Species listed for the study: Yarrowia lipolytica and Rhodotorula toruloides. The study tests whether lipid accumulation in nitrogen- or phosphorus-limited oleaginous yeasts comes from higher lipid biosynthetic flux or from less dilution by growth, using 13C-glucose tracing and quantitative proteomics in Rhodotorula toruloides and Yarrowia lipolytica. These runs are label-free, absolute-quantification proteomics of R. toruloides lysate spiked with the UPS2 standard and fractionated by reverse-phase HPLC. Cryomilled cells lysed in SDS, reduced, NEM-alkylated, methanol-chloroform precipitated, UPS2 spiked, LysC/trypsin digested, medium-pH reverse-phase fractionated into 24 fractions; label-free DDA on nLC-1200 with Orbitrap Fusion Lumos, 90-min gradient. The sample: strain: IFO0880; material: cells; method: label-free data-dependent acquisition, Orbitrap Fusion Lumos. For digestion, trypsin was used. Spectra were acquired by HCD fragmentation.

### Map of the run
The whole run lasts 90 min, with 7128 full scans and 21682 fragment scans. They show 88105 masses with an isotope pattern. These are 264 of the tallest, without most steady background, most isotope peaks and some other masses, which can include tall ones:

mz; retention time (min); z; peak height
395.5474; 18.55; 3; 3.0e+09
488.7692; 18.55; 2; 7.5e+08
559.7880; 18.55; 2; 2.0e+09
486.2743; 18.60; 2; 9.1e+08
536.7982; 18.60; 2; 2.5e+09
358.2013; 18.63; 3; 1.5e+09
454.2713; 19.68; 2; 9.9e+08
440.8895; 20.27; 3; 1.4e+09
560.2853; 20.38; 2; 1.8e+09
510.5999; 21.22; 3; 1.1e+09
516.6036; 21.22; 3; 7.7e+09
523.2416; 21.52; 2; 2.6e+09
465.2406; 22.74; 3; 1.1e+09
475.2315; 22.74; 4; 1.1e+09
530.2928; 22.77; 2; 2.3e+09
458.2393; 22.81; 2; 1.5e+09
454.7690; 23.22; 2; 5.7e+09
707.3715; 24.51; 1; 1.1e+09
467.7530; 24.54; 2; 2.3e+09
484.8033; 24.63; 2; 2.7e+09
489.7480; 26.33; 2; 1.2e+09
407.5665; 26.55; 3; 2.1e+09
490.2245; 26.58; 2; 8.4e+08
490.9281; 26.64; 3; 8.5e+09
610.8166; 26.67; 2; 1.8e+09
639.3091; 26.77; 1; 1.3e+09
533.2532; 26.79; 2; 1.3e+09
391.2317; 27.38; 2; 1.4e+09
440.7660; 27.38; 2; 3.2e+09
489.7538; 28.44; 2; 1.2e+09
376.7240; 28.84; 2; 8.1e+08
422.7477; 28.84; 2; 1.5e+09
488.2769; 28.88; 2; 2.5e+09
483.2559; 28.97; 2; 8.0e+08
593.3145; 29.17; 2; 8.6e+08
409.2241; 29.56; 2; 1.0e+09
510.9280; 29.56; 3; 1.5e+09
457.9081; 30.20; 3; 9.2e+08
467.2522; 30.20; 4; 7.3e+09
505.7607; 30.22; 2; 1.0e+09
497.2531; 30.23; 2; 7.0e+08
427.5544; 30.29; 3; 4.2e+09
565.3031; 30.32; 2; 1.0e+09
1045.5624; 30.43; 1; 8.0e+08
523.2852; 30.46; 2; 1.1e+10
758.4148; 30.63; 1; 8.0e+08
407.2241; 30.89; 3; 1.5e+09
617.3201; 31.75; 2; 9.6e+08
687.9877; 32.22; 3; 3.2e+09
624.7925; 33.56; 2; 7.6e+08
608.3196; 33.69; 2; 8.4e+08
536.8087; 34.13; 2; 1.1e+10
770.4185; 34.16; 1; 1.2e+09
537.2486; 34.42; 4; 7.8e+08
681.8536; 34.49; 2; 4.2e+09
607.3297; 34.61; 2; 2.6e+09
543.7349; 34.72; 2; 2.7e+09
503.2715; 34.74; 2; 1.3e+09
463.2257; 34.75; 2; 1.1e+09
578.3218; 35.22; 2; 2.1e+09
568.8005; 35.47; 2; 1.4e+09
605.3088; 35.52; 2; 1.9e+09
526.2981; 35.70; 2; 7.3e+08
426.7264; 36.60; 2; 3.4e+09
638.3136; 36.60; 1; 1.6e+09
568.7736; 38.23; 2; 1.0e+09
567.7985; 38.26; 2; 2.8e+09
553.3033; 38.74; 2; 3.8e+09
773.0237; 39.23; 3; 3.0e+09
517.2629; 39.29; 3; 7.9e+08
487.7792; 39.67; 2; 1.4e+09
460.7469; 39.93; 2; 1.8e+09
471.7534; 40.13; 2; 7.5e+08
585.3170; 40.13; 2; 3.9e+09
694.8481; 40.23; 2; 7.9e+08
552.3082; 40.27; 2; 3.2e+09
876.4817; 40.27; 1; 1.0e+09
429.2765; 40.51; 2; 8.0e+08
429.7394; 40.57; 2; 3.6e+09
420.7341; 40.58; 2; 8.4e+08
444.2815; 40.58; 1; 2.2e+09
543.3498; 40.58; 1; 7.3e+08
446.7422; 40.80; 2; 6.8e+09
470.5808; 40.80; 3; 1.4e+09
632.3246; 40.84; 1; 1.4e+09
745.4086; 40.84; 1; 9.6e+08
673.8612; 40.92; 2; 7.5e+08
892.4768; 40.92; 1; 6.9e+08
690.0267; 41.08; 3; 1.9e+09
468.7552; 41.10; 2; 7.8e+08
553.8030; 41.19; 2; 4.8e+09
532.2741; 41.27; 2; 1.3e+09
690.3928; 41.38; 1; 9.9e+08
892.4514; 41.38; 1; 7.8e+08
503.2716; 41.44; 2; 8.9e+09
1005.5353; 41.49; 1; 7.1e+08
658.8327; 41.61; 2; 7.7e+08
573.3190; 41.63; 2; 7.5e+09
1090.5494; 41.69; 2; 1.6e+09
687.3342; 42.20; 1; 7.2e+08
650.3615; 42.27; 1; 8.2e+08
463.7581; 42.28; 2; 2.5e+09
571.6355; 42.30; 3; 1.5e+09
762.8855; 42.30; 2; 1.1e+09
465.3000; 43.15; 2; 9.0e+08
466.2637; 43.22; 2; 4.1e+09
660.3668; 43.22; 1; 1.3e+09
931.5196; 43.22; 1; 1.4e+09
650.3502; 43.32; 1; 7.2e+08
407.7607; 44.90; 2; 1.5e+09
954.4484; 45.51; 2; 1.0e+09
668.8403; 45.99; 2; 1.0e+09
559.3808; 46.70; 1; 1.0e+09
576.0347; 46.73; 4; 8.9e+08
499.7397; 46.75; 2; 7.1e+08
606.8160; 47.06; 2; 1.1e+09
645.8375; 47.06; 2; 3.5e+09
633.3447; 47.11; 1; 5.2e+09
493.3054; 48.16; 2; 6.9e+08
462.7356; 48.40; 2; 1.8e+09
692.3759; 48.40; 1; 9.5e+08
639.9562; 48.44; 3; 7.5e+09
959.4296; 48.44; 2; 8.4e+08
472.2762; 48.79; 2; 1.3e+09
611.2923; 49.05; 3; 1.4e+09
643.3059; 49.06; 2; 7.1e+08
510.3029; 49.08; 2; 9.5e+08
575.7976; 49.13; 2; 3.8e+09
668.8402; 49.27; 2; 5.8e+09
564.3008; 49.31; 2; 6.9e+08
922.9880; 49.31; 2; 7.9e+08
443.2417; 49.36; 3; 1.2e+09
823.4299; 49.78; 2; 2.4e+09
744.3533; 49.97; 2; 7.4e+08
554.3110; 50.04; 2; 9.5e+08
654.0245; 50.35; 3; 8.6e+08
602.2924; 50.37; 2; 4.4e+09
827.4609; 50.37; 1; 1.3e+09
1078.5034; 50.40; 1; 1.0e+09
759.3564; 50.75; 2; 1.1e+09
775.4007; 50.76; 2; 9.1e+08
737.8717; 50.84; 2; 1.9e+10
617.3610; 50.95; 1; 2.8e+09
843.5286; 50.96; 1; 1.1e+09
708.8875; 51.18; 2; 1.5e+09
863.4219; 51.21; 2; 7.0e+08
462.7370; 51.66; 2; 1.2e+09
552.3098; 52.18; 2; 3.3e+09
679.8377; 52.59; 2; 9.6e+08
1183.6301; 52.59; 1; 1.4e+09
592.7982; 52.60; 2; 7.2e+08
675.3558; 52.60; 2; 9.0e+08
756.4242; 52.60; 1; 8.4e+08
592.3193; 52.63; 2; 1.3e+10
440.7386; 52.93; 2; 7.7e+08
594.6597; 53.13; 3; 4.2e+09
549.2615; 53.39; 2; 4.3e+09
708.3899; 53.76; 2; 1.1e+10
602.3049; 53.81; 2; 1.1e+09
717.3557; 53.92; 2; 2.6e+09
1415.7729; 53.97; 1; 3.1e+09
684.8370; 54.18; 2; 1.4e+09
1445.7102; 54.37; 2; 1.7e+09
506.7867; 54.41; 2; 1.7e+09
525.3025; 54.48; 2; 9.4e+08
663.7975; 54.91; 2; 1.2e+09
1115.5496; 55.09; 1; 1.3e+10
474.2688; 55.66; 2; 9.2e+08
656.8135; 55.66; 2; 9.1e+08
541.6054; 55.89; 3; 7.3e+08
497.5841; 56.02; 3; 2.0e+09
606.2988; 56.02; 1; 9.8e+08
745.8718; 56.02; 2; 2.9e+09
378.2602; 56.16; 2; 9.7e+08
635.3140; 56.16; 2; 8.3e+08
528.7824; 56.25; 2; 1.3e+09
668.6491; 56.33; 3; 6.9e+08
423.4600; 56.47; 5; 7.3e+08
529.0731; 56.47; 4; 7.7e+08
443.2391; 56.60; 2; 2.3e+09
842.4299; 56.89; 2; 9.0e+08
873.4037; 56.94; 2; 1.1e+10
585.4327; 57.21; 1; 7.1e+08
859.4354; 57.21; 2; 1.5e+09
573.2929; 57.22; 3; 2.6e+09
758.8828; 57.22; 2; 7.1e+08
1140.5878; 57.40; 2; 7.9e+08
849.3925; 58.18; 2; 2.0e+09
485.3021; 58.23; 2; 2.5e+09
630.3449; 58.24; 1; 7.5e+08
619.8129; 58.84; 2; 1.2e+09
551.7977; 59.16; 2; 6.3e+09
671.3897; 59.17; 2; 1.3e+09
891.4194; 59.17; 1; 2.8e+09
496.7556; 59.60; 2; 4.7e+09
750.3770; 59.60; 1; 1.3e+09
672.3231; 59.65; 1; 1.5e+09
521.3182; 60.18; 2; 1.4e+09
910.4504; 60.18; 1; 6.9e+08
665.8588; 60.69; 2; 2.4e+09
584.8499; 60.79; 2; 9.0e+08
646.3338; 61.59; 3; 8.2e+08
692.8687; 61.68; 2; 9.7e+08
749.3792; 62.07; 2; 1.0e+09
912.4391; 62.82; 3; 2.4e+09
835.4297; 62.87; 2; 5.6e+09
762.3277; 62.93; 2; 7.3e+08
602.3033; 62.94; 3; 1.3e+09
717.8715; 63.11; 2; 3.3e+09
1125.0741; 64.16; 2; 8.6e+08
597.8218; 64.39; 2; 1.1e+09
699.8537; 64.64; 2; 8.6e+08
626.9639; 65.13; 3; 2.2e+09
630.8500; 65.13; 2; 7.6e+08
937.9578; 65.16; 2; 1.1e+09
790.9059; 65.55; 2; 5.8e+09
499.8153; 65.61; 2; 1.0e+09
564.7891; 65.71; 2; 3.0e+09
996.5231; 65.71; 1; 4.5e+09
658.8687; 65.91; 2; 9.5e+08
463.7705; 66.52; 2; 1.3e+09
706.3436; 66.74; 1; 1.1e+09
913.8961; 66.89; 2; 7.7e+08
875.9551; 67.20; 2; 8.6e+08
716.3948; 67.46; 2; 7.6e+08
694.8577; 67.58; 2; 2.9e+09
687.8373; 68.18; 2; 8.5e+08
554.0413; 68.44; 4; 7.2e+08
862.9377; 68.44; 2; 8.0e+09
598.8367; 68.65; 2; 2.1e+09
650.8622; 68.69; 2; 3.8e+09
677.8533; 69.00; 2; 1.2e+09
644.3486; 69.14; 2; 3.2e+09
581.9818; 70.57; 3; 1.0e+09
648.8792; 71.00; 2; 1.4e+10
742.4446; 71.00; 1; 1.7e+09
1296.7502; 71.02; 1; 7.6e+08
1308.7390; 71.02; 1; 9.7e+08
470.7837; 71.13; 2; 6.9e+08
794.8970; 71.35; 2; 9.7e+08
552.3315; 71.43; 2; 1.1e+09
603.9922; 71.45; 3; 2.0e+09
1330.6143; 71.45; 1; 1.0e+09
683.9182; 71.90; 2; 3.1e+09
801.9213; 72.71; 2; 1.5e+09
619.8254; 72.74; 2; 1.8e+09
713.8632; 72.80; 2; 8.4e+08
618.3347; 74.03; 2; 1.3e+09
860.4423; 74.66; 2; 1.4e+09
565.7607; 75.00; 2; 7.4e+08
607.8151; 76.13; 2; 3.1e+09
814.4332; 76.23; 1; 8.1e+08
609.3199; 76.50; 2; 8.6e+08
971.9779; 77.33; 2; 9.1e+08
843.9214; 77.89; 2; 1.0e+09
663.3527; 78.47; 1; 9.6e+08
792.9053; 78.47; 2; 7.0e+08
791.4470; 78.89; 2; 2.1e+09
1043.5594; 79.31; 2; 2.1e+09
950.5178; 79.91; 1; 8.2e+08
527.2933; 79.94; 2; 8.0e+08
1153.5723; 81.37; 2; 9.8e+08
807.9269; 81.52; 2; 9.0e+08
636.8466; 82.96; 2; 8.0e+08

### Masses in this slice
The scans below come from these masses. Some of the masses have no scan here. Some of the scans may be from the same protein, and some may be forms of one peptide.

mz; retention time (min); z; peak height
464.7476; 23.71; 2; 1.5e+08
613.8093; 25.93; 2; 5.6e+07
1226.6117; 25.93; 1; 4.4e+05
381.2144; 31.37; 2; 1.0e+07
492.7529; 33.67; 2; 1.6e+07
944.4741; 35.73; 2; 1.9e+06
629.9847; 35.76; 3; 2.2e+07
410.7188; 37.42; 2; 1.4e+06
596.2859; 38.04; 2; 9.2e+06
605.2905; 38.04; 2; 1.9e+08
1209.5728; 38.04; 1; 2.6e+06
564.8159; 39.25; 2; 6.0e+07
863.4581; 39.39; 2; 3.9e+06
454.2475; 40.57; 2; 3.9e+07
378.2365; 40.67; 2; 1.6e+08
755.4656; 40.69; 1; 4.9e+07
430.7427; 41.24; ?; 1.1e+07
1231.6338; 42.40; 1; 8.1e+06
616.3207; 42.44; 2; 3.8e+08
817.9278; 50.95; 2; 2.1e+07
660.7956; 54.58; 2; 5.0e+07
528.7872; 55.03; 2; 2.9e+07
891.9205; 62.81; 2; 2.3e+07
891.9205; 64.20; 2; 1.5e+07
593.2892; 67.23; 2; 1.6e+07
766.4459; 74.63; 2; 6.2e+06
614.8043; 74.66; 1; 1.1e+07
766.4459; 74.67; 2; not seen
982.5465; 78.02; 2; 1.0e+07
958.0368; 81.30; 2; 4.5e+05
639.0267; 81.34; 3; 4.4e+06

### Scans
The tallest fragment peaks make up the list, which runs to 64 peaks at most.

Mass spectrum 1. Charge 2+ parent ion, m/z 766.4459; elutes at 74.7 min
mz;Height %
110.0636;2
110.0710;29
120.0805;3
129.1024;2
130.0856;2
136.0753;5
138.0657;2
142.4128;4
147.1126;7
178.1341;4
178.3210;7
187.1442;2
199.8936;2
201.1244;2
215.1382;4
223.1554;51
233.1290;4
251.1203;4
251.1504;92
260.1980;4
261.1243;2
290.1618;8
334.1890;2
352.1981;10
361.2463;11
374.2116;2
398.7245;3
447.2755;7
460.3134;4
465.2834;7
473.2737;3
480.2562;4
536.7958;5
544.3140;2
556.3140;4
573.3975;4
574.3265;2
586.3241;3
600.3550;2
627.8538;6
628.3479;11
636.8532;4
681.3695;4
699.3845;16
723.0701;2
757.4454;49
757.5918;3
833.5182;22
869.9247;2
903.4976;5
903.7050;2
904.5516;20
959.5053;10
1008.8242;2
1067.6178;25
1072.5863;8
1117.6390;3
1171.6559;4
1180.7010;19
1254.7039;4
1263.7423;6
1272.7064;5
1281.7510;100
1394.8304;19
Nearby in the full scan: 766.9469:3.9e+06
Proposed peptide: HLTLYAPYLVTIK, 0.99
Protein: RHTO0S10e05842g1_1 (RHTO0S_10e05842g, A0A061BBA9)
Marked peaks: 110.0710 -> H immonium; 129.1024 -> y1-H2O; 130.0856 -> y1-NH3; 136.0753 -> Y immonium; 147.1126 -> y1; 187.1442 -> internal LT-CO; 201.1244 -> internal VT; 215.1382 -> internal LT; 223.1554 -> a2; 233.1290 -> internal PY-CO; 251.1504 -> b2; 260.1980 -> y2; 261.1243 -> internal PY; 334.1890 -> b3-H2O; 352.1981 -> b3; 361.2463 -> y3; 374.2116 -> internal PYL; 398.7245 -> b7 2+; 447.2755 -> b4-H2O; 460.3134 -> y4; 465.2834 -> b4; 473.2737 -> internal PYLV; 480.2562 -> b8 2+; 536.7958 -> b9 2+; 573.3975 -> y5; 574.3265 -> internal PYLVT; 586.3241 -> b10 2+; 600.3550 -> a5; 627.8538 -> b11-H2O 2+; 628.3479 -> b5; 636.8532 -> b11 2+; 681.3695 -> b6-H2O; 699.3845 -> b6; 757.4454 -> prec-H2O 2+; 833.5182 -> y7; 904.5516 -> y8; 959.5053 -> b8; 1067.6178 -> y9; 1072.5863 -> b9; 1171.6559 -> b10; 1180.7010 -> y10; 1254.7039 -> b11-H2O; 1263.7423 -> y11-H2O; 1272.7064 -> b11; 1281.7510 -> y11; 1394.8304 -> y12

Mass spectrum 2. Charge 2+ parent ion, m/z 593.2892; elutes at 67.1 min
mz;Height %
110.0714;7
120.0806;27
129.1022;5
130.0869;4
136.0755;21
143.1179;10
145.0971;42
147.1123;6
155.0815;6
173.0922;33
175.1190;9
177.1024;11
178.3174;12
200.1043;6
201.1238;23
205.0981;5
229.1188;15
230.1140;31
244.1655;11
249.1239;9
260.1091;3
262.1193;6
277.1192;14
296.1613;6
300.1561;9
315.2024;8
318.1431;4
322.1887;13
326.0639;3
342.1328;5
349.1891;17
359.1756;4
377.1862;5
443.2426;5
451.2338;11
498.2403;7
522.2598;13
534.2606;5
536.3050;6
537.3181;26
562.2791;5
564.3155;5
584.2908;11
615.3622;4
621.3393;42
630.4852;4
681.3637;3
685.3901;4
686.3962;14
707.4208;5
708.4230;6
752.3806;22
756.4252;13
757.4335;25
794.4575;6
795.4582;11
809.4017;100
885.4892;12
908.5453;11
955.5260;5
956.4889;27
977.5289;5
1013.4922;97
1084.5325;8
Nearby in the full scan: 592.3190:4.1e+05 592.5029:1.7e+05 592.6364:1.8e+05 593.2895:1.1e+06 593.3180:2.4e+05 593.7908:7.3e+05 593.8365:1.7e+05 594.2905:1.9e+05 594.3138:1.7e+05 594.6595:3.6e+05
Proposed peptide: TAGFGMGLEFR, 0.50 or TAGFGMGIEFR, 0.50
Protein: FACT complex subunit (AAT19DRAFT_13541, A0A2T0ABX2)
Marked peaks, taking the likeliest candidate: 120.0806 -> F immonium; 145.0971 -> a2; 155.0815 -> b2-H2O; 173.0922 -> b2; 175.1190 -> y1; 177.1024 -> internal GF-CO; 205.0981 -> internal GF; 230.1140 -> b3; 249.1239 -> internal EF-CO; 262.1193 -> internal GFG; 277.1192 -> internal EF; 300.1561 -> internal GLE; 322.1887 -> y2; 349.1891 -> a4; 359.1756 -> b4-H2O; 377.1862 -> b4; 451.2338 -> y3; 498.2403 -> y9-H2O 2+; 534.2606 -> y10-NH3 2+; 564.3155 -> y4; 584.2908 -> prec-H2O 2+; 621.3393 -> y5; 752.3806 -> y6; 809.4017 -> y7; 1013.4922 -> y9; 1084.5325 -> y10

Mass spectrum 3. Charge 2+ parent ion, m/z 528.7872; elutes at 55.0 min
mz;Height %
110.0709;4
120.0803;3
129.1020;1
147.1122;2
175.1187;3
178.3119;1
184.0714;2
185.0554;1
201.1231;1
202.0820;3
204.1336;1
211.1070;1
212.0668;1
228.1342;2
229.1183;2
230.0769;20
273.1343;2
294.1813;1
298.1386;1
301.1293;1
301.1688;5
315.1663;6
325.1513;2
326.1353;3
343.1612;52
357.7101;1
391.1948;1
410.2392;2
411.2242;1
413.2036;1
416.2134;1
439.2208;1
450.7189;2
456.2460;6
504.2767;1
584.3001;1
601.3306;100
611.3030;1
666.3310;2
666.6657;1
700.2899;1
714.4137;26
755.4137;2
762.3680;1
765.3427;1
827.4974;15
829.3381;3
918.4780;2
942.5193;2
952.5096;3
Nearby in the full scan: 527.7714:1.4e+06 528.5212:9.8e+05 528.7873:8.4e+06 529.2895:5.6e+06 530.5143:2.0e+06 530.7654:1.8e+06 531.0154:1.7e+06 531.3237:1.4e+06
Proposed peptide: NDLLPLSER, 0.99
Protein: Glycosyltransferase family 32 protein (AAT19DRAFT_13043, A0A2T0ADE1)
Marked peaks: 175.1187 -> y1; 201.1231 -> internal LS; 202.0820 -> a2; 212.0668 -> b2-H2O; 229.1183 -> internal DL; 230.0769 -> b2; 301.1688 -> y5 2+; 315.1663 -> a3; 325.1513 -> b3-H2O; 326.1353 -> b3-NH3; 343.1612 -> b3; 357.7101 -> y6 2+; 391.1948 -> y3; 439.2208 -> b4-NH3; 456.2460 -> b4; 504.2767 -> y4; 584.3001 -> y5-NH3; 601.3306 -> y5; 714.4137 -> y6; 827.4974 -> y7; 942.5193 -> y8

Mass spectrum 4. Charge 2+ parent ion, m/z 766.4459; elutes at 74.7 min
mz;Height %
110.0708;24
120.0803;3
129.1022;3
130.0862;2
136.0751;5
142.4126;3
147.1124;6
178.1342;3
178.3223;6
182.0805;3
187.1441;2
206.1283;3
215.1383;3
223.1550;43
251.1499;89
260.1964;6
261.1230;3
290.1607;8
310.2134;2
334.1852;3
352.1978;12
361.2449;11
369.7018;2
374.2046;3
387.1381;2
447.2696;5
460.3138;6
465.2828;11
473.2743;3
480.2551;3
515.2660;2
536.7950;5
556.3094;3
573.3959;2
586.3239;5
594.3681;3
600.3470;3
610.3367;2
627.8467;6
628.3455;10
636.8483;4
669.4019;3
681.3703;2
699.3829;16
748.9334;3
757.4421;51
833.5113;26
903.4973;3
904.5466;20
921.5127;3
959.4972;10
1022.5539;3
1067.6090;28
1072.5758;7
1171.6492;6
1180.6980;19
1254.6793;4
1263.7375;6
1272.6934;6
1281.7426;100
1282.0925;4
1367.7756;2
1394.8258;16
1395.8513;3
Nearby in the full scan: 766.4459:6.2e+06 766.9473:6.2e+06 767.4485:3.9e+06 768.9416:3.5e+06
The same precursor as scan 1 and at about the same time. Recurring here: scan 1's y4, y5, y7, y8, y9, y10, y11 and y12.
Proposed peptide: HLTLYAPYLVTIK, 0.99
Protein: RHTO0S10e05842g1_1 (RHTO0S_10e05842g, A0A061BBA9)
Marked peaks: 110.0708 -> H immonium; 129.1022 -> y1-H2O; 130.0862 -> y1-NH3; 136.0751 -> Y immonium; 147.1124 -> y1; 187.1441 -> internal LT-CO; 215.1383 -> internal LT; 223.1550 -> a2; 251.1499 -> b2; 260.1964 -> y2; 261.1230 -> internal PY; 334.1852 -> b3-H2O; 352.1978 -> b3; 361.2449 -> y3; 374.2046 -> internal PYL; 447.2696 -> b4-H2O; 460.3138 -> y4; 465.2828 -> b4; 473.2743 -> internal PYLV; 480.2551 -> b8 2+; 536.7950 -> b9 2+; 573.3959 -> y5; 586.3239 -> b10 2+; 600.3470 -> a5; 610.3367 -> b5-H2O; 627.8467 -> b11-H2O 2+; 628.3455 -> b5; 636.8483 -> b11 2+; 681.3703 -> b6-H2O; 699.3829 -> b6; 757.4421 -> prec-H2O 2+; 833.5113 -> y7; 904.5466 -> y8; 959.4972 -> b8; 1067.6090 -> y9; 1072.5758 -> b9; 1171.6492 -> b10; 1180.6980 -> y10; 1254.6793 -> b11-H2O; 1263.7375 -> y11-H2O; 1272.6934 -> b11; 1281.7426 -> y11; 1367.7756 -> b12-H2O; 1394.8258 -> y12

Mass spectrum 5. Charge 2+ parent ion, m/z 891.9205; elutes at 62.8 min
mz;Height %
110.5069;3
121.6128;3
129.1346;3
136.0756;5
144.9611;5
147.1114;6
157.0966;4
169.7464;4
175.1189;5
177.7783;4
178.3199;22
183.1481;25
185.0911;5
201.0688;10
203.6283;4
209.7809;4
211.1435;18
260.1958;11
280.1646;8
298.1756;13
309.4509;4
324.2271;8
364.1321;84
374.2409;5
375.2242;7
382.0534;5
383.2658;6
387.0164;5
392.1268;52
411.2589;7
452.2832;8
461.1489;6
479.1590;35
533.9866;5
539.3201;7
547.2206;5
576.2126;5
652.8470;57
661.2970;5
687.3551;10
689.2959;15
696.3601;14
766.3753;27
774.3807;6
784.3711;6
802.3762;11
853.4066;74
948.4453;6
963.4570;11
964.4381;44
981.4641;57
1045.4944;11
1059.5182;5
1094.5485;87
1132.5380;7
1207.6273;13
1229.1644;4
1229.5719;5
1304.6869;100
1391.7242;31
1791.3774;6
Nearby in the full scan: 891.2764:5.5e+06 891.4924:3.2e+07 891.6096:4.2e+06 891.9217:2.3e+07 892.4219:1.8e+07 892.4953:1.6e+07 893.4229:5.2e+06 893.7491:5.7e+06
Proposed peptide: C[+125.0477]YSPIIQSGGNYDLK, 0.99
Protein: FACT complex subunit (AAT19DRAFT_13541, A0A2T0ABX2)
Marked peaks: 136.0756 -> Y immonium; 147.1114 -> y1; 157.0966 -> internal SP-CO; 183.1481 -> internal PI-CO; 185.0911 -> internal SP; 201.0688 -> a1; 211.1435 -> internal PI; 260.1958 -> y2; 280.1646 -> internal SPI-H2O; 298.1756 -> internal SPI; 324.2271 -> internal PII; 364.1321 -> a2; 375.2242 -> y3; 392.1268 -> b2; 411.2589 -> internal SPII; 461.1489 -> b3-H2O; 479.1590 -> b3; 539.3201 -> internal PIIQS; 576.2126 -> b4; 652.8470 -> y12 2+; 661.2970 -> a5; 687.3551 -> y13-H2O 2+; 689.2959 -> b5; 696.3601 -> y13 2+; 766.3753 -> y7; 774.3807 -> a6; 784.3711 -> b6-H2O; 802.3762 -> b6; 853.4066 -> y8; 963.4570 -> y9-H2O; 964.4381 -> y9-NH3; 981.4641 -> y9; 1094.5485 -> y10; 1207.6273 -> y11; 1304.6869 -> y12; 1391.7242 -> y13

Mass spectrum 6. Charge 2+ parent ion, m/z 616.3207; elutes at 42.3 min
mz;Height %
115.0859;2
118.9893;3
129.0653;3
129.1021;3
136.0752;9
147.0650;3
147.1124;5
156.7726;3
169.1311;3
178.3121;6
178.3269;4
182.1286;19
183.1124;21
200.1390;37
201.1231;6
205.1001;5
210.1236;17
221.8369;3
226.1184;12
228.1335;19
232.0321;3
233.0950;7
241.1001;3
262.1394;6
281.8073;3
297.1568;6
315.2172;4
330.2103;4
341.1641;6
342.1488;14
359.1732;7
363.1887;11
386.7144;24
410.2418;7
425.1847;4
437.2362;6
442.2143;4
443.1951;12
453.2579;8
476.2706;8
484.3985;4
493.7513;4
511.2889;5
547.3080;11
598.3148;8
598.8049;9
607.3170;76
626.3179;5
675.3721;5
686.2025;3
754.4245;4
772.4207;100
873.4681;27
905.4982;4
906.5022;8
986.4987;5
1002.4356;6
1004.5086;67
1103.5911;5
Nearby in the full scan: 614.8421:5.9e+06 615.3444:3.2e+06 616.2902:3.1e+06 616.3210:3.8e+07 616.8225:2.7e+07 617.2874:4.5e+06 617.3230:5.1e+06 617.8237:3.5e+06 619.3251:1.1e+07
Proposed peptide: QVMTPQALTDK, 0.99
Protein: RHTO0S04e11034g1_1 (RHTO0S_04e11034g, A0A061AQL6)
Marked peaks: 129.1021 -> y1-H2O; 147.1124 -> y1; 200.1390 -> a2; 205.1001 -> internal MT-CO; 210.1236 -> b2-H2O; 226.1184 -> internal PQ; 228.1335 -> b2; 233.0950 -> internal MT; 262.1394 -> y2; 297.1568 -> internal PQA; 341.1641 -> b3-H2O; 342.1488 -> b3-NH3; 359.1732 -> b3; 363.1887 -> y3; 386.7144 -> y7 2+; 410.2418 -> internal PQAL; 437.2362 -> y8 2+; 442.2143 -> b4-H2O; 443.1951 -> b4-NH3; 476.2706 -> y4; 493.7513 -> y9-H2O 2+; 511.2889 -> internal PQALT; 547.3080 -> y5; 607.3170 -> prec-H2O 2+; 626.3179 -> internal PQALTD; 675.3721 -> y6; 772.4207 -> y7; 873.4681 -> y8; 986.4987 -> y9-H2O; 1004.5086 -> y9; 1103.5911 -> y10

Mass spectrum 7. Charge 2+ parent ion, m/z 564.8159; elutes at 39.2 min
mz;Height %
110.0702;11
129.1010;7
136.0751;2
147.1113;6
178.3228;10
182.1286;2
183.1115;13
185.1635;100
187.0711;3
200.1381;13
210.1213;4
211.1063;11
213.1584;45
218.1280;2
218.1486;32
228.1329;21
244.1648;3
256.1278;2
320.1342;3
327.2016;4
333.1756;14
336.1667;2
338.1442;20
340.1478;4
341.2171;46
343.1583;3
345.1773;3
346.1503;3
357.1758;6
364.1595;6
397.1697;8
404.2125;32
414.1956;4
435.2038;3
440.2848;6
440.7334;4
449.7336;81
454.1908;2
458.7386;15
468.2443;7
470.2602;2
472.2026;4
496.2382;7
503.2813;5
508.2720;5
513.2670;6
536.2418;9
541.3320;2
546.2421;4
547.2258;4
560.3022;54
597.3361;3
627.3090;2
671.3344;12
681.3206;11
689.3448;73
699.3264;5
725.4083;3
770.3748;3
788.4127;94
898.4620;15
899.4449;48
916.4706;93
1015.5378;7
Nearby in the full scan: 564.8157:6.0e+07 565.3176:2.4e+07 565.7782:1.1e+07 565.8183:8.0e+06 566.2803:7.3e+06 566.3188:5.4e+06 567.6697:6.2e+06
Proposed peptide: IVQSLAADSPK, 0.75
Protein: RHTO0S23e01354g1_1 (RHTO0S_23e01354g, A0A061BMD2), if the peptide is right
Marked peaks: 129.1010 -> y1-H2O; 147.1113 -> y1; 185.1635 -> a2; 187.0711 -> internal AD; 200.1381 -> internal VQ-CO; 213.1584 -> b2; 228.1329 -> internal VQ; 244.1648 -> y2; 341.2171 -> b3; 449.7336 -> y9-H2O 2+; 458.7386 -> y9 2+; 508.2720 -> y10 2+; 541.3320 -> b5; 788.4127 -> y8; 898.4620 -> y9-H2O; 899.4449 -> y9-NH3; 916.4706 -> y9; 1015.5378 -> y10

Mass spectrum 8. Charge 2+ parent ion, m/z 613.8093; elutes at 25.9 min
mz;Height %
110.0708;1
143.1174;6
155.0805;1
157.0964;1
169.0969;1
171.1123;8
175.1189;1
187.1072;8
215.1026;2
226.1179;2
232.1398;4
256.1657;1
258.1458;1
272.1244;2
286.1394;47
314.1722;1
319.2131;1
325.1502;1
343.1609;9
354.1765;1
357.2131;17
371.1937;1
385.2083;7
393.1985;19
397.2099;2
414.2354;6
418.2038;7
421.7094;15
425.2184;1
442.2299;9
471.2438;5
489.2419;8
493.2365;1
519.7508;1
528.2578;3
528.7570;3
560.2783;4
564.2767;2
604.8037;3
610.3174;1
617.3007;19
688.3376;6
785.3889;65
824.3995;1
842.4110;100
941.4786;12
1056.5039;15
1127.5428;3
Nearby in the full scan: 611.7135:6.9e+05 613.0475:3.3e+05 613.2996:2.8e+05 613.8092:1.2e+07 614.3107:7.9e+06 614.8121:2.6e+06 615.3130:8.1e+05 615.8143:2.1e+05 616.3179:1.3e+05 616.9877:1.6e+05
Proposed peptide: VADVGPAGAAGEGR, 0.99
Protein: BY PROTMAP: gi|472584521|gb|EMS22107.1| nucleoporin Nup44 [Rhodosporidium toruloides NP11] gi|647399372|emb|CDR43998.1| RHTO0S08e09142g1_1 [Rhodosporidium toruloides] (FGENESH: predicted gene_5.621, A0A0K3CFB3)
Marked peaks: 143.1174 -> a2; 155.0805 -> internal GP; 157.0964 -> internal VG; 169.0969 -> internal PA; 171.1123 -> b2; 175.1189 -> y1; 187.1072 -> internal DV-CO; 215.1026 -> internal DV; 226.1179 -> internal GPA; 232.1398 -> y2; 258.1458 -> a3; 272.1244 -> internal DVG; 286.1394 -> b3; 343.1609 -> internal ADVG; 357.2131 -> a4; 385.2083 -> b4; 393.1985 -> y9 2+; 414.2354 -> a5; 418.2038 -> y4; 421.7094 -> y10 2+; 442.2299 -> b5; 471.2438 -> y11 2+; 489.2419 -> y5; 519.7508 -> y12-H2O 2+; 528.7570 -> y12 2+; 560.2783 -> y6; 564.2767 -> y13 2+; 604.8037 -> prec-H2O 2+; 610.3174 -> b7; 617.3007 -> y7; 688.3376 -> y8; 785.3889 -> y9; 824.3995 -> y10-H2O; 842.4110 -> y10; 941.4786 -> y11; 1056.5039 -> y12; 1127.5428 -> y13

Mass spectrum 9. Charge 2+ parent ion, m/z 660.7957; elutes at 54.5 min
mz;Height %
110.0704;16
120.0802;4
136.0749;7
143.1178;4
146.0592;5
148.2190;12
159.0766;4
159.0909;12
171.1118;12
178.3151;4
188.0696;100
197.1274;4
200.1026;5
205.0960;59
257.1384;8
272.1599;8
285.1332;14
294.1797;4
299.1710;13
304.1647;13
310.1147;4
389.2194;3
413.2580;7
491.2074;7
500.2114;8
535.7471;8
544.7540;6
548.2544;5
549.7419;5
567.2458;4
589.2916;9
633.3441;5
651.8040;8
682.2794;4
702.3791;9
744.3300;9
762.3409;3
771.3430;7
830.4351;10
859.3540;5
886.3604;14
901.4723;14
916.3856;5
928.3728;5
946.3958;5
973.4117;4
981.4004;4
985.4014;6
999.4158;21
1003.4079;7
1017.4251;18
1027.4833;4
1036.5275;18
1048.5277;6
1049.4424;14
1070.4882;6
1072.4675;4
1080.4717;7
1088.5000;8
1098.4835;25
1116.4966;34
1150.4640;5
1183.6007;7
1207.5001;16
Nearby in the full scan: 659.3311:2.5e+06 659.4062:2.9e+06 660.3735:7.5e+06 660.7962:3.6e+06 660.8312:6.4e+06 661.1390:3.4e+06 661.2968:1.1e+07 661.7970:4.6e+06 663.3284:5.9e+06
Proposed peptide: unassigned

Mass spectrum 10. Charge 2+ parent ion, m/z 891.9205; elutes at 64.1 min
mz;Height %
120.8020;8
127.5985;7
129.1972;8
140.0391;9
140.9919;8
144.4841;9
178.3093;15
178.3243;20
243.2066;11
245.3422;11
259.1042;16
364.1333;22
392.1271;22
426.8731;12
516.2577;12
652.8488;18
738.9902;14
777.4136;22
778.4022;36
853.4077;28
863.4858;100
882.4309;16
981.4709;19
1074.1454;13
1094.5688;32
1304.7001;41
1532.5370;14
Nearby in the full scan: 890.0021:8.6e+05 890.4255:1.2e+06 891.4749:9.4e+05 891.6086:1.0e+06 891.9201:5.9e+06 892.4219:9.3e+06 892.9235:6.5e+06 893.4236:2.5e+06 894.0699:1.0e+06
Same precursor as scan 5. The peaks in common include that scan's b2, y8, y9, y10, y12 and y12 2+.
Proposed peptide: C[+125.0477]YSPIIQSGGNYDLK, 0.90
Protein: FACT complex subunit (AAT19DRAFT_13541, A0A2T0ABX2)
Marked peaks: 364.1333 -> a2; 392.1271 -> b2; 652.8488 -> y12 2+; 853.4077 -> y8; 981.4709 -> y9; 1094.5688 -> y10; 1304.7001 -> y12

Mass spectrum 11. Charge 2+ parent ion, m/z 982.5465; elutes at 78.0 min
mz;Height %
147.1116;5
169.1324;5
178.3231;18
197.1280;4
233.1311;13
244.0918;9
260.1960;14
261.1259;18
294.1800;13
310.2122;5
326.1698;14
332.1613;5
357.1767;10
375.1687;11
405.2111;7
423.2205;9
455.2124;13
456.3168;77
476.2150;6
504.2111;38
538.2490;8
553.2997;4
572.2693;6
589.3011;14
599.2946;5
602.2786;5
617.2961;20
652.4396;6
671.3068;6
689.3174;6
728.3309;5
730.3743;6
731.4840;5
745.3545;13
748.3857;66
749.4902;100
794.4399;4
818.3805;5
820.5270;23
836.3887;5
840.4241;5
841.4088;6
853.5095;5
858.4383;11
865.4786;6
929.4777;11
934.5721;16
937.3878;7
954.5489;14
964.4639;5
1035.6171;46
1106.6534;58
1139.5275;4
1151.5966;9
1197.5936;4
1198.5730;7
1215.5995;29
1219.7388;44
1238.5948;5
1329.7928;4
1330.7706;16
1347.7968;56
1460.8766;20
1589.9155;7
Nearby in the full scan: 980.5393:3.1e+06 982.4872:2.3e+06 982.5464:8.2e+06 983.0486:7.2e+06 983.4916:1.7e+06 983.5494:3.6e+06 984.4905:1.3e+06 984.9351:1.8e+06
Proposed peptide: M[+15.9949]LNEIQLATNAPPVPVLK, 0.99
Protein: a variant or close relative of RHTO0S04e11034g1_1 (RHTO0S_04e11034g, A0A061AQL6)
Marked peaks: 147.1116 -> y1; 197.1280 -> b2-CH4SO; 233.1311 -> a2; 244.0918 -> internal NE; 260.1960 -> y2; 261.1259 -> b2; 294.1800 -> internal PPV; 310.2122 -> internal PVL; 357.1767 -> internal LNE; 375.1687 -> b3; 456.3168 -> y4; 476.2150 -> a4; 504.2111 -> b4; 553.2997 -> b5-CH4SO; 589.3011 -> a5; 617.2961 -> b5; 652.4396 -> y6; 728.3309 -> b6-NH3; 745.3545 -> b6; 749.4902 -> y7; 794.4399 -> b7-CH4SO; 820.5270 -> y8; 840.4241 -> b7-H2O; 841.4088 -> b7-NH3; 858.4383 -> b7; 865.4786 -> b8-CH4SO; 929.4777 -> b8; 934.5721 -> y9; 1035.6171 -> y10; 1106.6534 -> y11; 1151.5966 -> b11-CH4SO; 1197.5936 -> b11-H2O; 1198.5730 -> b11-NH3; 1215.5995 -> b11; 1219.7388 -> y12; 1329.7928 -> y13-H2O; 1330.7706 -> y13-NH3; 1347.7968 -> y13; 1460.8766 -> y14; 1589.9155 -> y15

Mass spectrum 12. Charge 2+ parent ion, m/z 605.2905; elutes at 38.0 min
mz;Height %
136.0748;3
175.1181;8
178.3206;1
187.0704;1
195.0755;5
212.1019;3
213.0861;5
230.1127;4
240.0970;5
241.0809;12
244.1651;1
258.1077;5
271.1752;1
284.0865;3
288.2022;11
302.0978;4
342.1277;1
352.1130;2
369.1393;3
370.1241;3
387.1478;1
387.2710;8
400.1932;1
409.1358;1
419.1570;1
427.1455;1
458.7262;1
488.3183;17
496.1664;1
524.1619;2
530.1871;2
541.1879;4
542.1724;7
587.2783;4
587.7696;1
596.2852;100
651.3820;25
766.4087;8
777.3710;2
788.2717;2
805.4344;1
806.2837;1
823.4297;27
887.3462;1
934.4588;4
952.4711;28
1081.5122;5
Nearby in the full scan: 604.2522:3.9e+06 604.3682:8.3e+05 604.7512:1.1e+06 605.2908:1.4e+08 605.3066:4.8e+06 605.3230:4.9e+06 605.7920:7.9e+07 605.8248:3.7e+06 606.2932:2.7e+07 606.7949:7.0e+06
Proposed peptide: QEEGDYTVLR, 0.99
Protein: FACT complex subunit (AAT19DRAFT_13541, A0A2T0ABX2)
Marked peaks: 136.0748 -> Y immonium; 175.1181 -> y1; 187.0704 -> internal EG; 230.1127 -> a2; 240.0970 -> b2-H2O; 241.0809 -> b2-NH3; 258.1077 -> b2; 271.1752 -> y2-NH3; 284.0865 -> internal EGD-H2O; 288.2022 -> y2; 302.0978 -> internal EGD; 369.1393 -> b3-H2O; 370.1241 -> b3-NH3; 387.1478 -> b3; 387.2710 -> y3; 427.1455 -> b4-NH3; 488.3183 -> y4; 541.1879 -> b5-H2O; 542.1724 -> b5-NH3; 596.2852 -> prec-H2O 2+; 651.3820 -> y5; 766.4087 -> y6; 806.2837 -> b7-NH3; 823.4297 -> y7; 934.4588 -> y8-H2O; 952.4711 -> y8; 1081.5122 -> y9

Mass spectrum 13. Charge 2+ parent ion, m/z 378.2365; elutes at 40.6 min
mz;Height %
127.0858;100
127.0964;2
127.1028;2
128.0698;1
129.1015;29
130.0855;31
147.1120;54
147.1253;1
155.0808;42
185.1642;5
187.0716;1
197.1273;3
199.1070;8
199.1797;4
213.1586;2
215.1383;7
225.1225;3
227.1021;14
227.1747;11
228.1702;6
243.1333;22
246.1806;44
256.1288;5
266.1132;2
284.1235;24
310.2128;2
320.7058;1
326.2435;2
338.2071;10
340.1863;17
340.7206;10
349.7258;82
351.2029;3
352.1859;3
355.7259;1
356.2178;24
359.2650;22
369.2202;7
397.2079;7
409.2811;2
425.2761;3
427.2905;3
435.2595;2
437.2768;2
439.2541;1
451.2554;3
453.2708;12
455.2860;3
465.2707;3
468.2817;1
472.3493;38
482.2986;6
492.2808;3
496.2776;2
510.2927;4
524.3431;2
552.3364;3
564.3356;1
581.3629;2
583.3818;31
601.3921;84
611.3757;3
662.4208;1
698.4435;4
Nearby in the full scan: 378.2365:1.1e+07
Proposed peptide: GPELLVK, 0.95
Protein: Nucleolar protein 16 (FGENESH: predicted gene_4.180, A0A0K3CCA9)
Marked peaks: 127.0858 -> a2; 129.1015 -> y1-H2O; 130.0855 -> y1-NH3; 147.1120 -> y1; 155.0808 -> b2; 185.1642 -> internal LV-CO; 199.1070 -> internal PE-CO; 199.1797 -> internal LL-CO; 213.1586 -> internal LV; 215.1383 -> internal EL-CO; 225.1225 -> internal EL-H2O; 227.1021 -> internal PE; 227.1747 -> internal LL; 228.1702 -> y2-H2O; 243.1333 -> internal EL; 246.1806 -> y2; 256.1288 -> a3; 266.1132 -> b3-H2O; 284.1235 -> b3; 326.2435 -> internal LLV; 338.2071 -> internal ELL-H2O; 340.1863 -> internal PEL; 340.7206 -> y6-H2O 2+; 349.7258 -> y6 2+; 356.2178 -> internal ELL; 359.2650 -> y3; 397.2079 -> b4; 453.2708 -> internal PELL; 455.2860 -> internal ELLV; 472.3493 -> y4; 482.2986 -> a5; 492.2808 -> b5-H2O; 510.2927 -> b5; 552.3364 -> internal PELLV; 583.3818 -> y5-H2O; 601.3921 -> y5; 698.4435 -> y6

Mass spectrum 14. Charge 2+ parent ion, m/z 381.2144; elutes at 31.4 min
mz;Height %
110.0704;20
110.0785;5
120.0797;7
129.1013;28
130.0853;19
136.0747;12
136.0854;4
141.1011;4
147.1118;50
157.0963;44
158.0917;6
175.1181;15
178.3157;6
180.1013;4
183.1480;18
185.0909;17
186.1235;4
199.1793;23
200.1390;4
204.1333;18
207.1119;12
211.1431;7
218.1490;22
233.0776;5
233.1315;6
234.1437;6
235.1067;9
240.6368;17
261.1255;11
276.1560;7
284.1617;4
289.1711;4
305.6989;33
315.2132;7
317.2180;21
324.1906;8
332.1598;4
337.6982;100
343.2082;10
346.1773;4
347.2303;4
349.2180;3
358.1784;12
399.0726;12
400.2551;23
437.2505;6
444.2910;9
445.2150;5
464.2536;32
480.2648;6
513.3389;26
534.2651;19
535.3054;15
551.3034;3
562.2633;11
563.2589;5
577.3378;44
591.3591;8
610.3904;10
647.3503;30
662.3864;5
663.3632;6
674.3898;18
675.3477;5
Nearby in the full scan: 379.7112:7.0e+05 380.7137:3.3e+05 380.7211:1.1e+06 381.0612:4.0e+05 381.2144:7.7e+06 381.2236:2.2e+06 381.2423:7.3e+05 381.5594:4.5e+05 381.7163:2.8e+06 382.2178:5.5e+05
Proposed peptide: SPIM[+15.9949]IGK, 0.95
Protein: FACT complex subunit (AAT19DRAFT_13541, A0A2T0ABX2)
Marked peaks: 129.1013 -> y1-H2O; 130.0853 -> y1-NH3; 147.1118 -> y1; 157.0963 -> a2; 183.1480 -> internal PI-CO; 185.0909 -> b2; 186.1235 -> y2-H2O; 204.1333 -> y2; 211.1431 -> internal PI; 233.1315 -> internal IM[+15.9949]-CO; 261.1255 -> internal IM[+15.9949]; 289.1711 -> y5 2+; 305.6989 -> y6-CH4SO 2+; 317.2180 -> y3; 337.6982 -> y6 2+; 349.2180 -> prec-CH4SO 2+; 358.1784 -> internal PIM[+15.9949]; 400.2551 -> y4-CH4SO; 445.2150 -> b4; 464.2536 -> y4; 513.3389 -> y5-CH4SO; 577.3378 -> y5; 610.3904 -> y6-CH4SO; 674.3898 -> y6

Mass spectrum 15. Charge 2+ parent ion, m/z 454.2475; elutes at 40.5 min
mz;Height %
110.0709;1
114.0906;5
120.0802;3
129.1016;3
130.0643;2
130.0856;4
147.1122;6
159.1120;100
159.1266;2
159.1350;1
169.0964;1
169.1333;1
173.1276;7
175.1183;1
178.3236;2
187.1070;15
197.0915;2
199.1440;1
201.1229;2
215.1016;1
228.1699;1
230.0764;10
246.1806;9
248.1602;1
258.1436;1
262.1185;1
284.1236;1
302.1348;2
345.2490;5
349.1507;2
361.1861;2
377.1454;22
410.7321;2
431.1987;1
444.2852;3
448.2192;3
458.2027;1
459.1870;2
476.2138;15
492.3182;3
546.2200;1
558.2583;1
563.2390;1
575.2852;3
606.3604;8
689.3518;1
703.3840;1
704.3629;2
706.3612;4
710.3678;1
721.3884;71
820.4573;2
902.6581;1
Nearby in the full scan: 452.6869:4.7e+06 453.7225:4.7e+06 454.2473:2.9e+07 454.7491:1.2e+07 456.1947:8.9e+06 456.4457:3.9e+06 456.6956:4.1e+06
Proposed peptide: SVDNFVVK, 0.99
Protein: RHTO0S10e05842g1_1 (RHTO0S_10e05842g, A0A061BBA9)
Marked peaks: 120.0802 -> F immonium; 129.1016 -> y1-H2O; 130.0856 -> y1-NH3; 147.1122 -> y1; 159.1120 -> a2; 169.0964 -> b2-H2O; 187.1070 -> b2; 199.1440 -> internal VV; 215.1016 -> internal VD; 228.1699 -> y2-H2O; 230.0764 -> internal DN; 246.1806 -> y2; 262.1185 -> internal NF; 284.1236 -> b3-H2O; 302.1348 -> b3; 345.2490 -> y3; 361.1861 -> internal NFV; 377.1454 -> internal DNF; 410.7321 -> y7 2+; 476.2138 -> internal VDNF; 492.3182 -> y4; 546.2200 -> b5-NH3; 563.2390 -> b5; 606.3604 -> y5; 703.3840 -> y6-H2O; 704.3629 -> y6-NH3; 721.3884 -> y6; 820.4573 -> y7

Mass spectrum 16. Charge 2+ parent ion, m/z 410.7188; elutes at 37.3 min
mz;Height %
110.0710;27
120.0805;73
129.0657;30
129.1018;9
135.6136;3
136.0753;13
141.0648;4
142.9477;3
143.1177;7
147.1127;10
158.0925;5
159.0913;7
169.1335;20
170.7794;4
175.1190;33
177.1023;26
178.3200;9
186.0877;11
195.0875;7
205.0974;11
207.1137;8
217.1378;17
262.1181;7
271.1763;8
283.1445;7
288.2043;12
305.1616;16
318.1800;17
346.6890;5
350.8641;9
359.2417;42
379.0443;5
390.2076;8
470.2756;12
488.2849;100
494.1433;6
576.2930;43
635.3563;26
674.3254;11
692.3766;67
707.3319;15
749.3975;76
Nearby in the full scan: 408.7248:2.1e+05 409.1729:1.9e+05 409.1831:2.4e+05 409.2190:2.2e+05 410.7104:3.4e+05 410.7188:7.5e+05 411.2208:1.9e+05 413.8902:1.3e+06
Proposed peptide: AGGFEALR, 0.99
Protein: Nucleolar protein 16 (FGENESH: predicted gene_4.180, A0A0K3CCA9)
Marked peaks: 120.0805 -> F immonium; 129.0657 -> b2; 158.0925 -> a3; 175.1190 -> y1; 177.1023 -> internal GF-CO; 186.0877 -> b3; 205.0974 -> internal GF; 262.1181 -> internal GGF; 271.1763 -> y2-NH3; 288.2043 -> y2; 318.1800 -> y5 2+; 346.6890 -> y6 2+; 359.2417 -> y3; 470.2756 -> y4-H2O; 488.2849 -> y4; 635.3563 -> y5; 692.3766 -> y6; 749.3975 -> y7

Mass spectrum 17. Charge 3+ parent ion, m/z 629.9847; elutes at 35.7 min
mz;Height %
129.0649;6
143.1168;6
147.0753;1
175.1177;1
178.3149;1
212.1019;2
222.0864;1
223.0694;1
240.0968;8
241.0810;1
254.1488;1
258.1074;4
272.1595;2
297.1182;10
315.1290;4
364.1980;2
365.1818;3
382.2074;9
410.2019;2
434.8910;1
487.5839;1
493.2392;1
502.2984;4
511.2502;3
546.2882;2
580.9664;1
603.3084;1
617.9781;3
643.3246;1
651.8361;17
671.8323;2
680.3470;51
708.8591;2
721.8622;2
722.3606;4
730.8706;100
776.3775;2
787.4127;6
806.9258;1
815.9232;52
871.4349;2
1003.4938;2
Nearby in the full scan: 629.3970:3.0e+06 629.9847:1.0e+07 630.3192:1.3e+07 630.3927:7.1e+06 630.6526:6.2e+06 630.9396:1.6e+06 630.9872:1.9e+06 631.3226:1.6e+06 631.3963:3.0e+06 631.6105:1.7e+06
Proposed peptide: EQGITGPNANINYANRR, 0.99
Protein: RHTO0S10e05842g1_1 (RHTO0S_10e05842g, A0A061BBA9)
Marked peaks: 175.1177 -> y1; 212.1019 -> internal PN; 240.0968 -> b2-H2O; 241.0810 -> b2-NH3; 254.1488 -> internal GIT-H2O; 258.1074 -> b2; 272.1595 -> internal GIT; 297.1182 -> b3-H2O; 315.1290 -> b3; 410.2019 -> b4-H2O; 511.2502 -> b5-H2O; 546.2882 -> y9 2+; 603.3084 -> y10 2+; 643.3246 -> y11-NH3 2+; 651.8361 -> y11 2+; 671.8323 -> y12-NH3 2+; 680.3470 -> y12 2+; 721.8622 -> y13-H2O 2+; 722.3606 -> y13-NH3 2+; 730.8706 -> y13 2+; 776.3775 -> y6-NH3; 787.4127 -> y14 2+; 806.9258 -> y15-H2O 2+; 815.9232 -> y15 2+; 871.4349 -> y16-NH3 2+

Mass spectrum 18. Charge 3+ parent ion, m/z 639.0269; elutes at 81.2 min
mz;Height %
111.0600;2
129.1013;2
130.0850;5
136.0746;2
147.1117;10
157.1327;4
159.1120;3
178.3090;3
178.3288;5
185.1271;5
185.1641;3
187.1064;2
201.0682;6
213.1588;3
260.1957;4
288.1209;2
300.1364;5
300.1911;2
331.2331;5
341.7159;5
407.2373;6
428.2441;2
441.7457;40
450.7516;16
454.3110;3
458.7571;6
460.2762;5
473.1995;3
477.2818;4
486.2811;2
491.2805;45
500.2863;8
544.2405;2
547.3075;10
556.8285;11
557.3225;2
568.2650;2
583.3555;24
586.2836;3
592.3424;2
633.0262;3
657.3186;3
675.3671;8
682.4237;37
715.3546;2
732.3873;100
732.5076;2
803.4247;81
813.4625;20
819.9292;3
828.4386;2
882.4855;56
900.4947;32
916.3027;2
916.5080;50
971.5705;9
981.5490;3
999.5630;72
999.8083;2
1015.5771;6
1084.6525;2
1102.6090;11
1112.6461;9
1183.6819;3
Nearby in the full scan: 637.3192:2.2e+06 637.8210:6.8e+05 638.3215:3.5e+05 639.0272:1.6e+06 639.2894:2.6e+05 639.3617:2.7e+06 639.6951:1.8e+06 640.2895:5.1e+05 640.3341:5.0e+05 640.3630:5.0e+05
Proposed peptide: RLALEVMSVLAGQSEAIK, 0.99
Protein: RHTO0S04e11034g1_1 (RHTO0S_04e11034g, A0A061AQL6)
Marked peaks: 129.1013 -> y1-H2O; 130.0850 -> y1-NH3; 147.1117 -> y1; 157.1327 -> internal LA-CO; 159.1120 -> internal SV-CO; 185.1271 -> internal LA; 185.1641 -> internal VL-CO; 187.1064 -> internal SV; 213.1588 -> internal VL; 260.1957 -> y2; 288.1209 -> internal SEA; 300.1911 -> internal SVL; 331.2331 -> y3; 341.7159 -> b6 2+; 407.2373 -> b7 2+; 441.7457 -> b8-H2O 2+; 450.7516 -> b8 2+; 454.3110 -> b4; 458.7571 -> y9 2+; 460.2762 -> y4; 491.2805 -> b9-H2O 2+; 500.2863 -> b9 2+; 547.3075 -> y5; 556.8285 -> b10 2+; 583.3555 -> b5; 592.3424 -> b11 2+; 633.0262 -> prec-H2O 3+; 675.3671 -> y6; 682.4237 -> b6; 715.3546 -> y7-NH3; 732.3873 -> y7; 803.4247 -> y8; 813.4625 -> b7; 819.9292 -> b16-NH3 2+; 828.4386 -> b16 2+; 882.4855 -> b8-H2O; 900.4947 -> b8; 916.5080 -> y9; 971.5705 -> a9; 981.5490 -> b9-H2O; 999.5630 -> b9; 1015.5771 -> y10; 1084.6525 -> a10; 1102.6090 -> y11; 1112.6461 -> b10; 1183.6819 -> b11

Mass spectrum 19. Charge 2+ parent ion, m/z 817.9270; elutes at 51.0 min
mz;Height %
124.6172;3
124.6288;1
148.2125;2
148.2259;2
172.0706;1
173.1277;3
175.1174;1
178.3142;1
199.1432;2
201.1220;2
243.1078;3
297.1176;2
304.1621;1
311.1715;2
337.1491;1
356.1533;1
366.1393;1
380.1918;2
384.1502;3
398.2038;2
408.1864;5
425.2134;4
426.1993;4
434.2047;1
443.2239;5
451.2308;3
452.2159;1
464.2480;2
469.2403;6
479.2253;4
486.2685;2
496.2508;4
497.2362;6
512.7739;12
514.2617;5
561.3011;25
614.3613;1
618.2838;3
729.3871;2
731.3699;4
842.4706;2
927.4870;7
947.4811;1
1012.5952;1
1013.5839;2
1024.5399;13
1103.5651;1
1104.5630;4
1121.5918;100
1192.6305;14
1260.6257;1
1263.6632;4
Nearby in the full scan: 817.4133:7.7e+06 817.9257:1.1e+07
Proposed peptide: SLGNAAPPPVLGQEER, 0.99
Protein: Spliceosome associated protein (FGENESH: predicted gene_4.217, A0A0K3CDF8)
Marked peaks: 172.0706 -> internal GN; 173.1277 -> a2; 175.1174 -> y1; 201.1220 -> b2; 243.1078 -> internal GNA; 304.1621 -> y2; 425.2134 -> b5-H2O; 426.1993 -> b5-NH3; 443.2239 -> b5; 464.2480 -> y8 2+; 486.2685 -> a6; 496.2508 -> b6-H2O; 497.2362 -> b6-NH3; 512.7739 -> y9 2+; 514.2617 -> b6; 561.3011 -> y10 2+; 618.2838 -> y5; 731.3699 -> y6; 927.4870 -> y8; 1024.5399 -> y9; 1104.5630 -> y10-NH3; 1121.5918 -> y10; 1192.6305 -> y11; 1263.6632 -> y12

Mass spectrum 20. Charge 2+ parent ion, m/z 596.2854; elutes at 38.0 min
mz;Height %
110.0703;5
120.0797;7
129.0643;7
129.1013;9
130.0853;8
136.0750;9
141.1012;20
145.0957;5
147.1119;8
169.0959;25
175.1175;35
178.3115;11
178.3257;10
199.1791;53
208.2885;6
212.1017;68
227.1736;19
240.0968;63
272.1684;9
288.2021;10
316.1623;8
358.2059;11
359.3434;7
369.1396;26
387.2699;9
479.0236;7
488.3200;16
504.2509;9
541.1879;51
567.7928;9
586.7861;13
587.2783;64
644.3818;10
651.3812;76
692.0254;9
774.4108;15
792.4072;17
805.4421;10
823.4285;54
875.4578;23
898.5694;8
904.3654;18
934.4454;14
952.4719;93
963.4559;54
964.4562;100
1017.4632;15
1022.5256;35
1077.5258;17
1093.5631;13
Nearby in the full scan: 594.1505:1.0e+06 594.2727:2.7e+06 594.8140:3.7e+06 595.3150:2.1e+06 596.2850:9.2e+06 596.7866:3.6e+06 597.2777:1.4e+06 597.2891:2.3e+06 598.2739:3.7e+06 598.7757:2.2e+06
Against scan 12, this peptide measures about 18.01 Da lighter. Shared peaks include scan 12's y1, y2, y3, y4, y5, y7 and y8. Shifted by that mass: scan 12's b2 to 240.0968, b3 to 369.1396.
Proposed peptide: QE[-18.0106]EGDYTVLR, 0.85
Protein: FACT complex subunit (AAT19DRAFT_13541, A0A2T0ABX2)
Marked peaks: 136.0750 -> Y immonium; 175.1175 -> y1; 212.1017 -> a2; 240.0968 -> b2; 288.2021 -> y2; 369.1396 -> b3; 387.2699 -> y3; 488.3200 -> y4; 541.1879 -> b5; 587.2783 -> prec-H2O 2+; 651.3812 -> y5; 823.4285 -> y7; 904.3654 -> b8; 952.4719 -> y8

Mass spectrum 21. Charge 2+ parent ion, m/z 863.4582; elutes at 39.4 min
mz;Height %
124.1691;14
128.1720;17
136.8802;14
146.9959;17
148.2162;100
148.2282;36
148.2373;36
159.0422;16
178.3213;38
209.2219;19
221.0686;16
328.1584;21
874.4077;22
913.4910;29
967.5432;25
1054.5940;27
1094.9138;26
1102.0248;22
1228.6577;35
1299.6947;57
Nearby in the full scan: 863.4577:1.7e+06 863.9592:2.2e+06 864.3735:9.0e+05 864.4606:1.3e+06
Proposed peptide: ANAAVASSSPAINGTAPVK, 0.90
Protein: Spliceosome associated protein (FGENESH: predicted gene_4.217, A0A0K3CDF8)
Marked peaks: 1054.5940 -> y11; 1228.6577 -> y13; 1299.6947 -> y14

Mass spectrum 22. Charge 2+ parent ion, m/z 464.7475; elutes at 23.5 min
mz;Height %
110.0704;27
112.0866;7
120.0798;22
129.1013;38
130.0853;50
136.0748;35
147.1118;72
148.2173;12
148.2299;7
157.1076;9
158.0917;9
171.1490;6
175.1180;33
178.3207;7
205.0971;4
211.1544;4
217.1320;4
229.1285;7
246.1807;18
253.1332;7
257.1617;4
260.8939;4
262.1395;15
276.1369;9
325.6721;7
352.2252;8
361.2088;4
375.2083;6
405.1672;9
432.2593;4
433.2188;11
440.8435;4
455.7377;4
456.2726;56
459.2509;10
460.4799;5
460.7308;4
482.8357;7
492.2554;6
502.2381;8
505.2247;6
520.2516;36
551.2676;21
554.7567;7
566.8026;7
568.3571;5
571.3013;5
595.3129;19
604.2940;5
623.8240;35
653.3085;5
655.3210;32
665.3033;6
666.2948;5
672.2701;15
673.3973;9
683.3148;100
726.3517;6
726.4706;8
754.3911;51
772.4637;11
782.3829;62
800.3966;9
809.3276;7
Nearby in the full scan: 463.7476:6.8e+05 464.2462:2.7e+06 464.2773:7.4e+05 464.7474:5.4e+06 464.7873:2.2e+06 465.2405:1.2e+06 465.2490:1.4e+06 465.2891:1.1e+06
Proposed peptide: RFESYVK, 0.35
Protein: FACT complex subunit (AAT19DRAFT_13541, A0A2T0ABX2), if the peptide is right
Marked peaks: 112.0866 -> R-NH3 immonium; 120.0798 -> F immonium; 129.1013 -> y1-H2O; 130.0853 -> y1-NH3; 136.0748 -> Y immonium; 147.1118 -> y1; 246.1807 -> y2; 433.2188 -> b3; 455.7377 -> prec-H2O 2+; 492.2554 -> a4; 502.2381 -> b4-H2O; 520.2516 -> b4; 655.3210 -> a5; 665.3033 -> b5-H2O; 683.3148 -> b5; 754.3911 -> a6; 782.3829 -> b6

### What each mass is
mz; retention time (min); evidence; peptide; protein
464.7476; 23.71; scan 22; RFESYVK (only a guess); FACT complex subunit (A0A2T0ABX2), if the peptide is right
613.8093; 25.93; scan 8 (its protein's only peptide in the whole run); VADVGPAGAAGEGR; BY PROTMAP: gi|472584521|gb|EMS22107.1| nucleoporin Nup44 [Rhodosporidium toruloides NP11] gi|647399372|emb|CDR43998.1| RHTO0S08e09142g1_1 [Rhodosporidium toruloides] (A0A0K3CFB3) (rests on one peptide)
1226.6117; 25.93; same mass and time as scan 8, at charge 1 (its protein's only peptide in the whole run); VADVGPAGAAGEGR; BY PROTMAP: gi|472584521|gb|EMS22107.1| nucleoporin Nup44 [Rhodosporidium toruloides NP11] gi|647399372|emb|CDR43998.1| RHTO0S08e09142g1_1 [Rhodosporidium toruloides] (A0A0K3CFB3) (rests on one peptide)
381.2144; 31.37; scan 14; SPIM[+15.9949]IGK; FACT complex subunit (A0A2T0ABX2)
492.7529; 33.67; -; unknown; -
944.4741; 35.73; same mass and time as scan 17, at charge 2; EQGITGPNANINYANRR; RHTO0S10e05842g1_1 (A0A061BBA9)
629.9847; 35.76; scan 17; EQGITGPNANINYANRR; RHTO0S10e05842g1_1 (A0A061BBA9)
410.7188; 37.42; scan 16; AGGFEALR; Nucleolar protein 16 (A0A0K3CCA9)
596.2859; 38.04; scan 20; QE[-18.0106]EGDYTVLR; FACT complex subunit (A0A2T0ABX2)
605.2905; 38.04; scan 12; QEEGDYTVLR; FACT complex subunit (A0A2T0ABX2)
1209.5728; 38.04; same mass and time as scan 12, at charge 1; QEEGDYTVLR; FACT complex subunit (A0A2T0ABX2)
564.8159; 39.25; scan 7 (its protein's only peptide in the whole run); IVQSLAADSPK (uncertain); RHTO0S23e01354g1_1 (A0A061BMD2), if the peptide is right (rests on one peptide)
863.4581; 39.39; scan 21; ANAAVASSSPAINGTAPVK; Spliceosome associated protein (A0A0K3CDF8)
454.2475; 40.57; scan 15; SVDNFVVK; RHTO0S10e05842g1_1 (A0A061BBA9)
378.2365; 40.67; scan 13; GPELLVK; Nucleolar protein 16 (A0A0K3CCA9)
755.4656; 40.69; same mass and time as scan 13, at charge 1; GPELLVK; Nucleolar protein 16 (A0A0K3CCA9)
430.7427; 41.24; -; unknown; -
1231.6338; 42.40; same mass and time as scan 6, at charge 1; QVMTPQALTDK; RHTO0S04e11034g1_1 (A0A061AQL6)
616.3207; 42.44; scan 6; QVMTPQALTDK; RHTO0S04e11034g1_1 (A0A061AQL6)
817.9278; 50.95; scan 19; SLGNAAPPPVLGQEER; Spliceosome associated protein (A0A0K3CDF8)
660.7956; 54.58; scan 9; unknown; -
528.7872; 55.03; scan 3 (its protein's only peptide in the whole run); NDLLPLSER; Glycosyltransferase family 32 protein (A0A2T0ADE1) (rests on one peptide)
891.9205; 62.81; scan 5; C[+125.0477]YSPIIQSGGNYDLK; FACT complex subunit (A0A2T0ABX2)
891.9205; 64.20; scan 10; C[+125.0477]YSPIIQSGGNYDLK; FACT complex subunit (A0A2T0ABX2)
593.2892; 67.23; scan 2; TAGFGMGLEFR (I or L uncertain); FACT complex subunit (A0A2T0ABX2)
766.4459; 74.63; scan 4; HLTLYAPYLVTIK; RHTO0S10e05842g1_1 (A0A061BBA9)
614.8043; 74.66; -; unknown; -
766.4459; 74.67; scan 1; HLTLYAPYLVTIK; RHTO0S10e05842g1_1 (A0A061BBA9)
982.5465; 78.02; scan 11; M[+15.9949]LNEIQLATNAPPVPVLK; a variant or close relative of RHTO0S04e11034g1_1 (A0A061AQL6)
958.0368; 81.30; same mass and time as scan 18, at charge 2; RLALEVMSVLAGQSEAIK; RHTO0S04e11034g1_1 (A0A061AQL6)
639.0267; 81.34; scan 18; RLALEVMSVLAGQSEAIK; RHTO0S04e11034g1_1 (A0A061AQL6)

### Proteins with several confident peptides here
- Scans 1, 4, 15 and 17: 3 peptides of RHTO0S10e05842g1_1 (RHTO0S_10e05842g, A0A061BBA9). These scans cover residues 30-46, 341-353 and 584-591 of its 641 residues.
- Scans 2, 5, 10, 12, 14 and 20: 4 peptides of FACT complex subunit (AAT19DRAFT_13541, A0A2T0ABX2). These scans cover residues 232-246, 337-347, 551-560 and 709-715 of its 1009 residues. Scan 22 may belong here too.
- Scans 6, 11 and 18: 3 peptides of RHTO0S04e11034g1_1 (RHTO0S_04e11034g, A0A061AQL6) or of its close relatives.
- Scans 13 and 16: 2 peptides of Nucleolar protein 16 (FGENESH: predicted gene_4.180, A0A0K3CCA9). These scans cover residues 34-40 and 297-304 of its 313 residues.
- Scans 19 and 21: 2 peptides of Spliceosome associated protein (FGENESH: predicted gene_4.217, A0A0K3CDF8). These scans cover residues 2-20 and 497-512 of its 585 residues.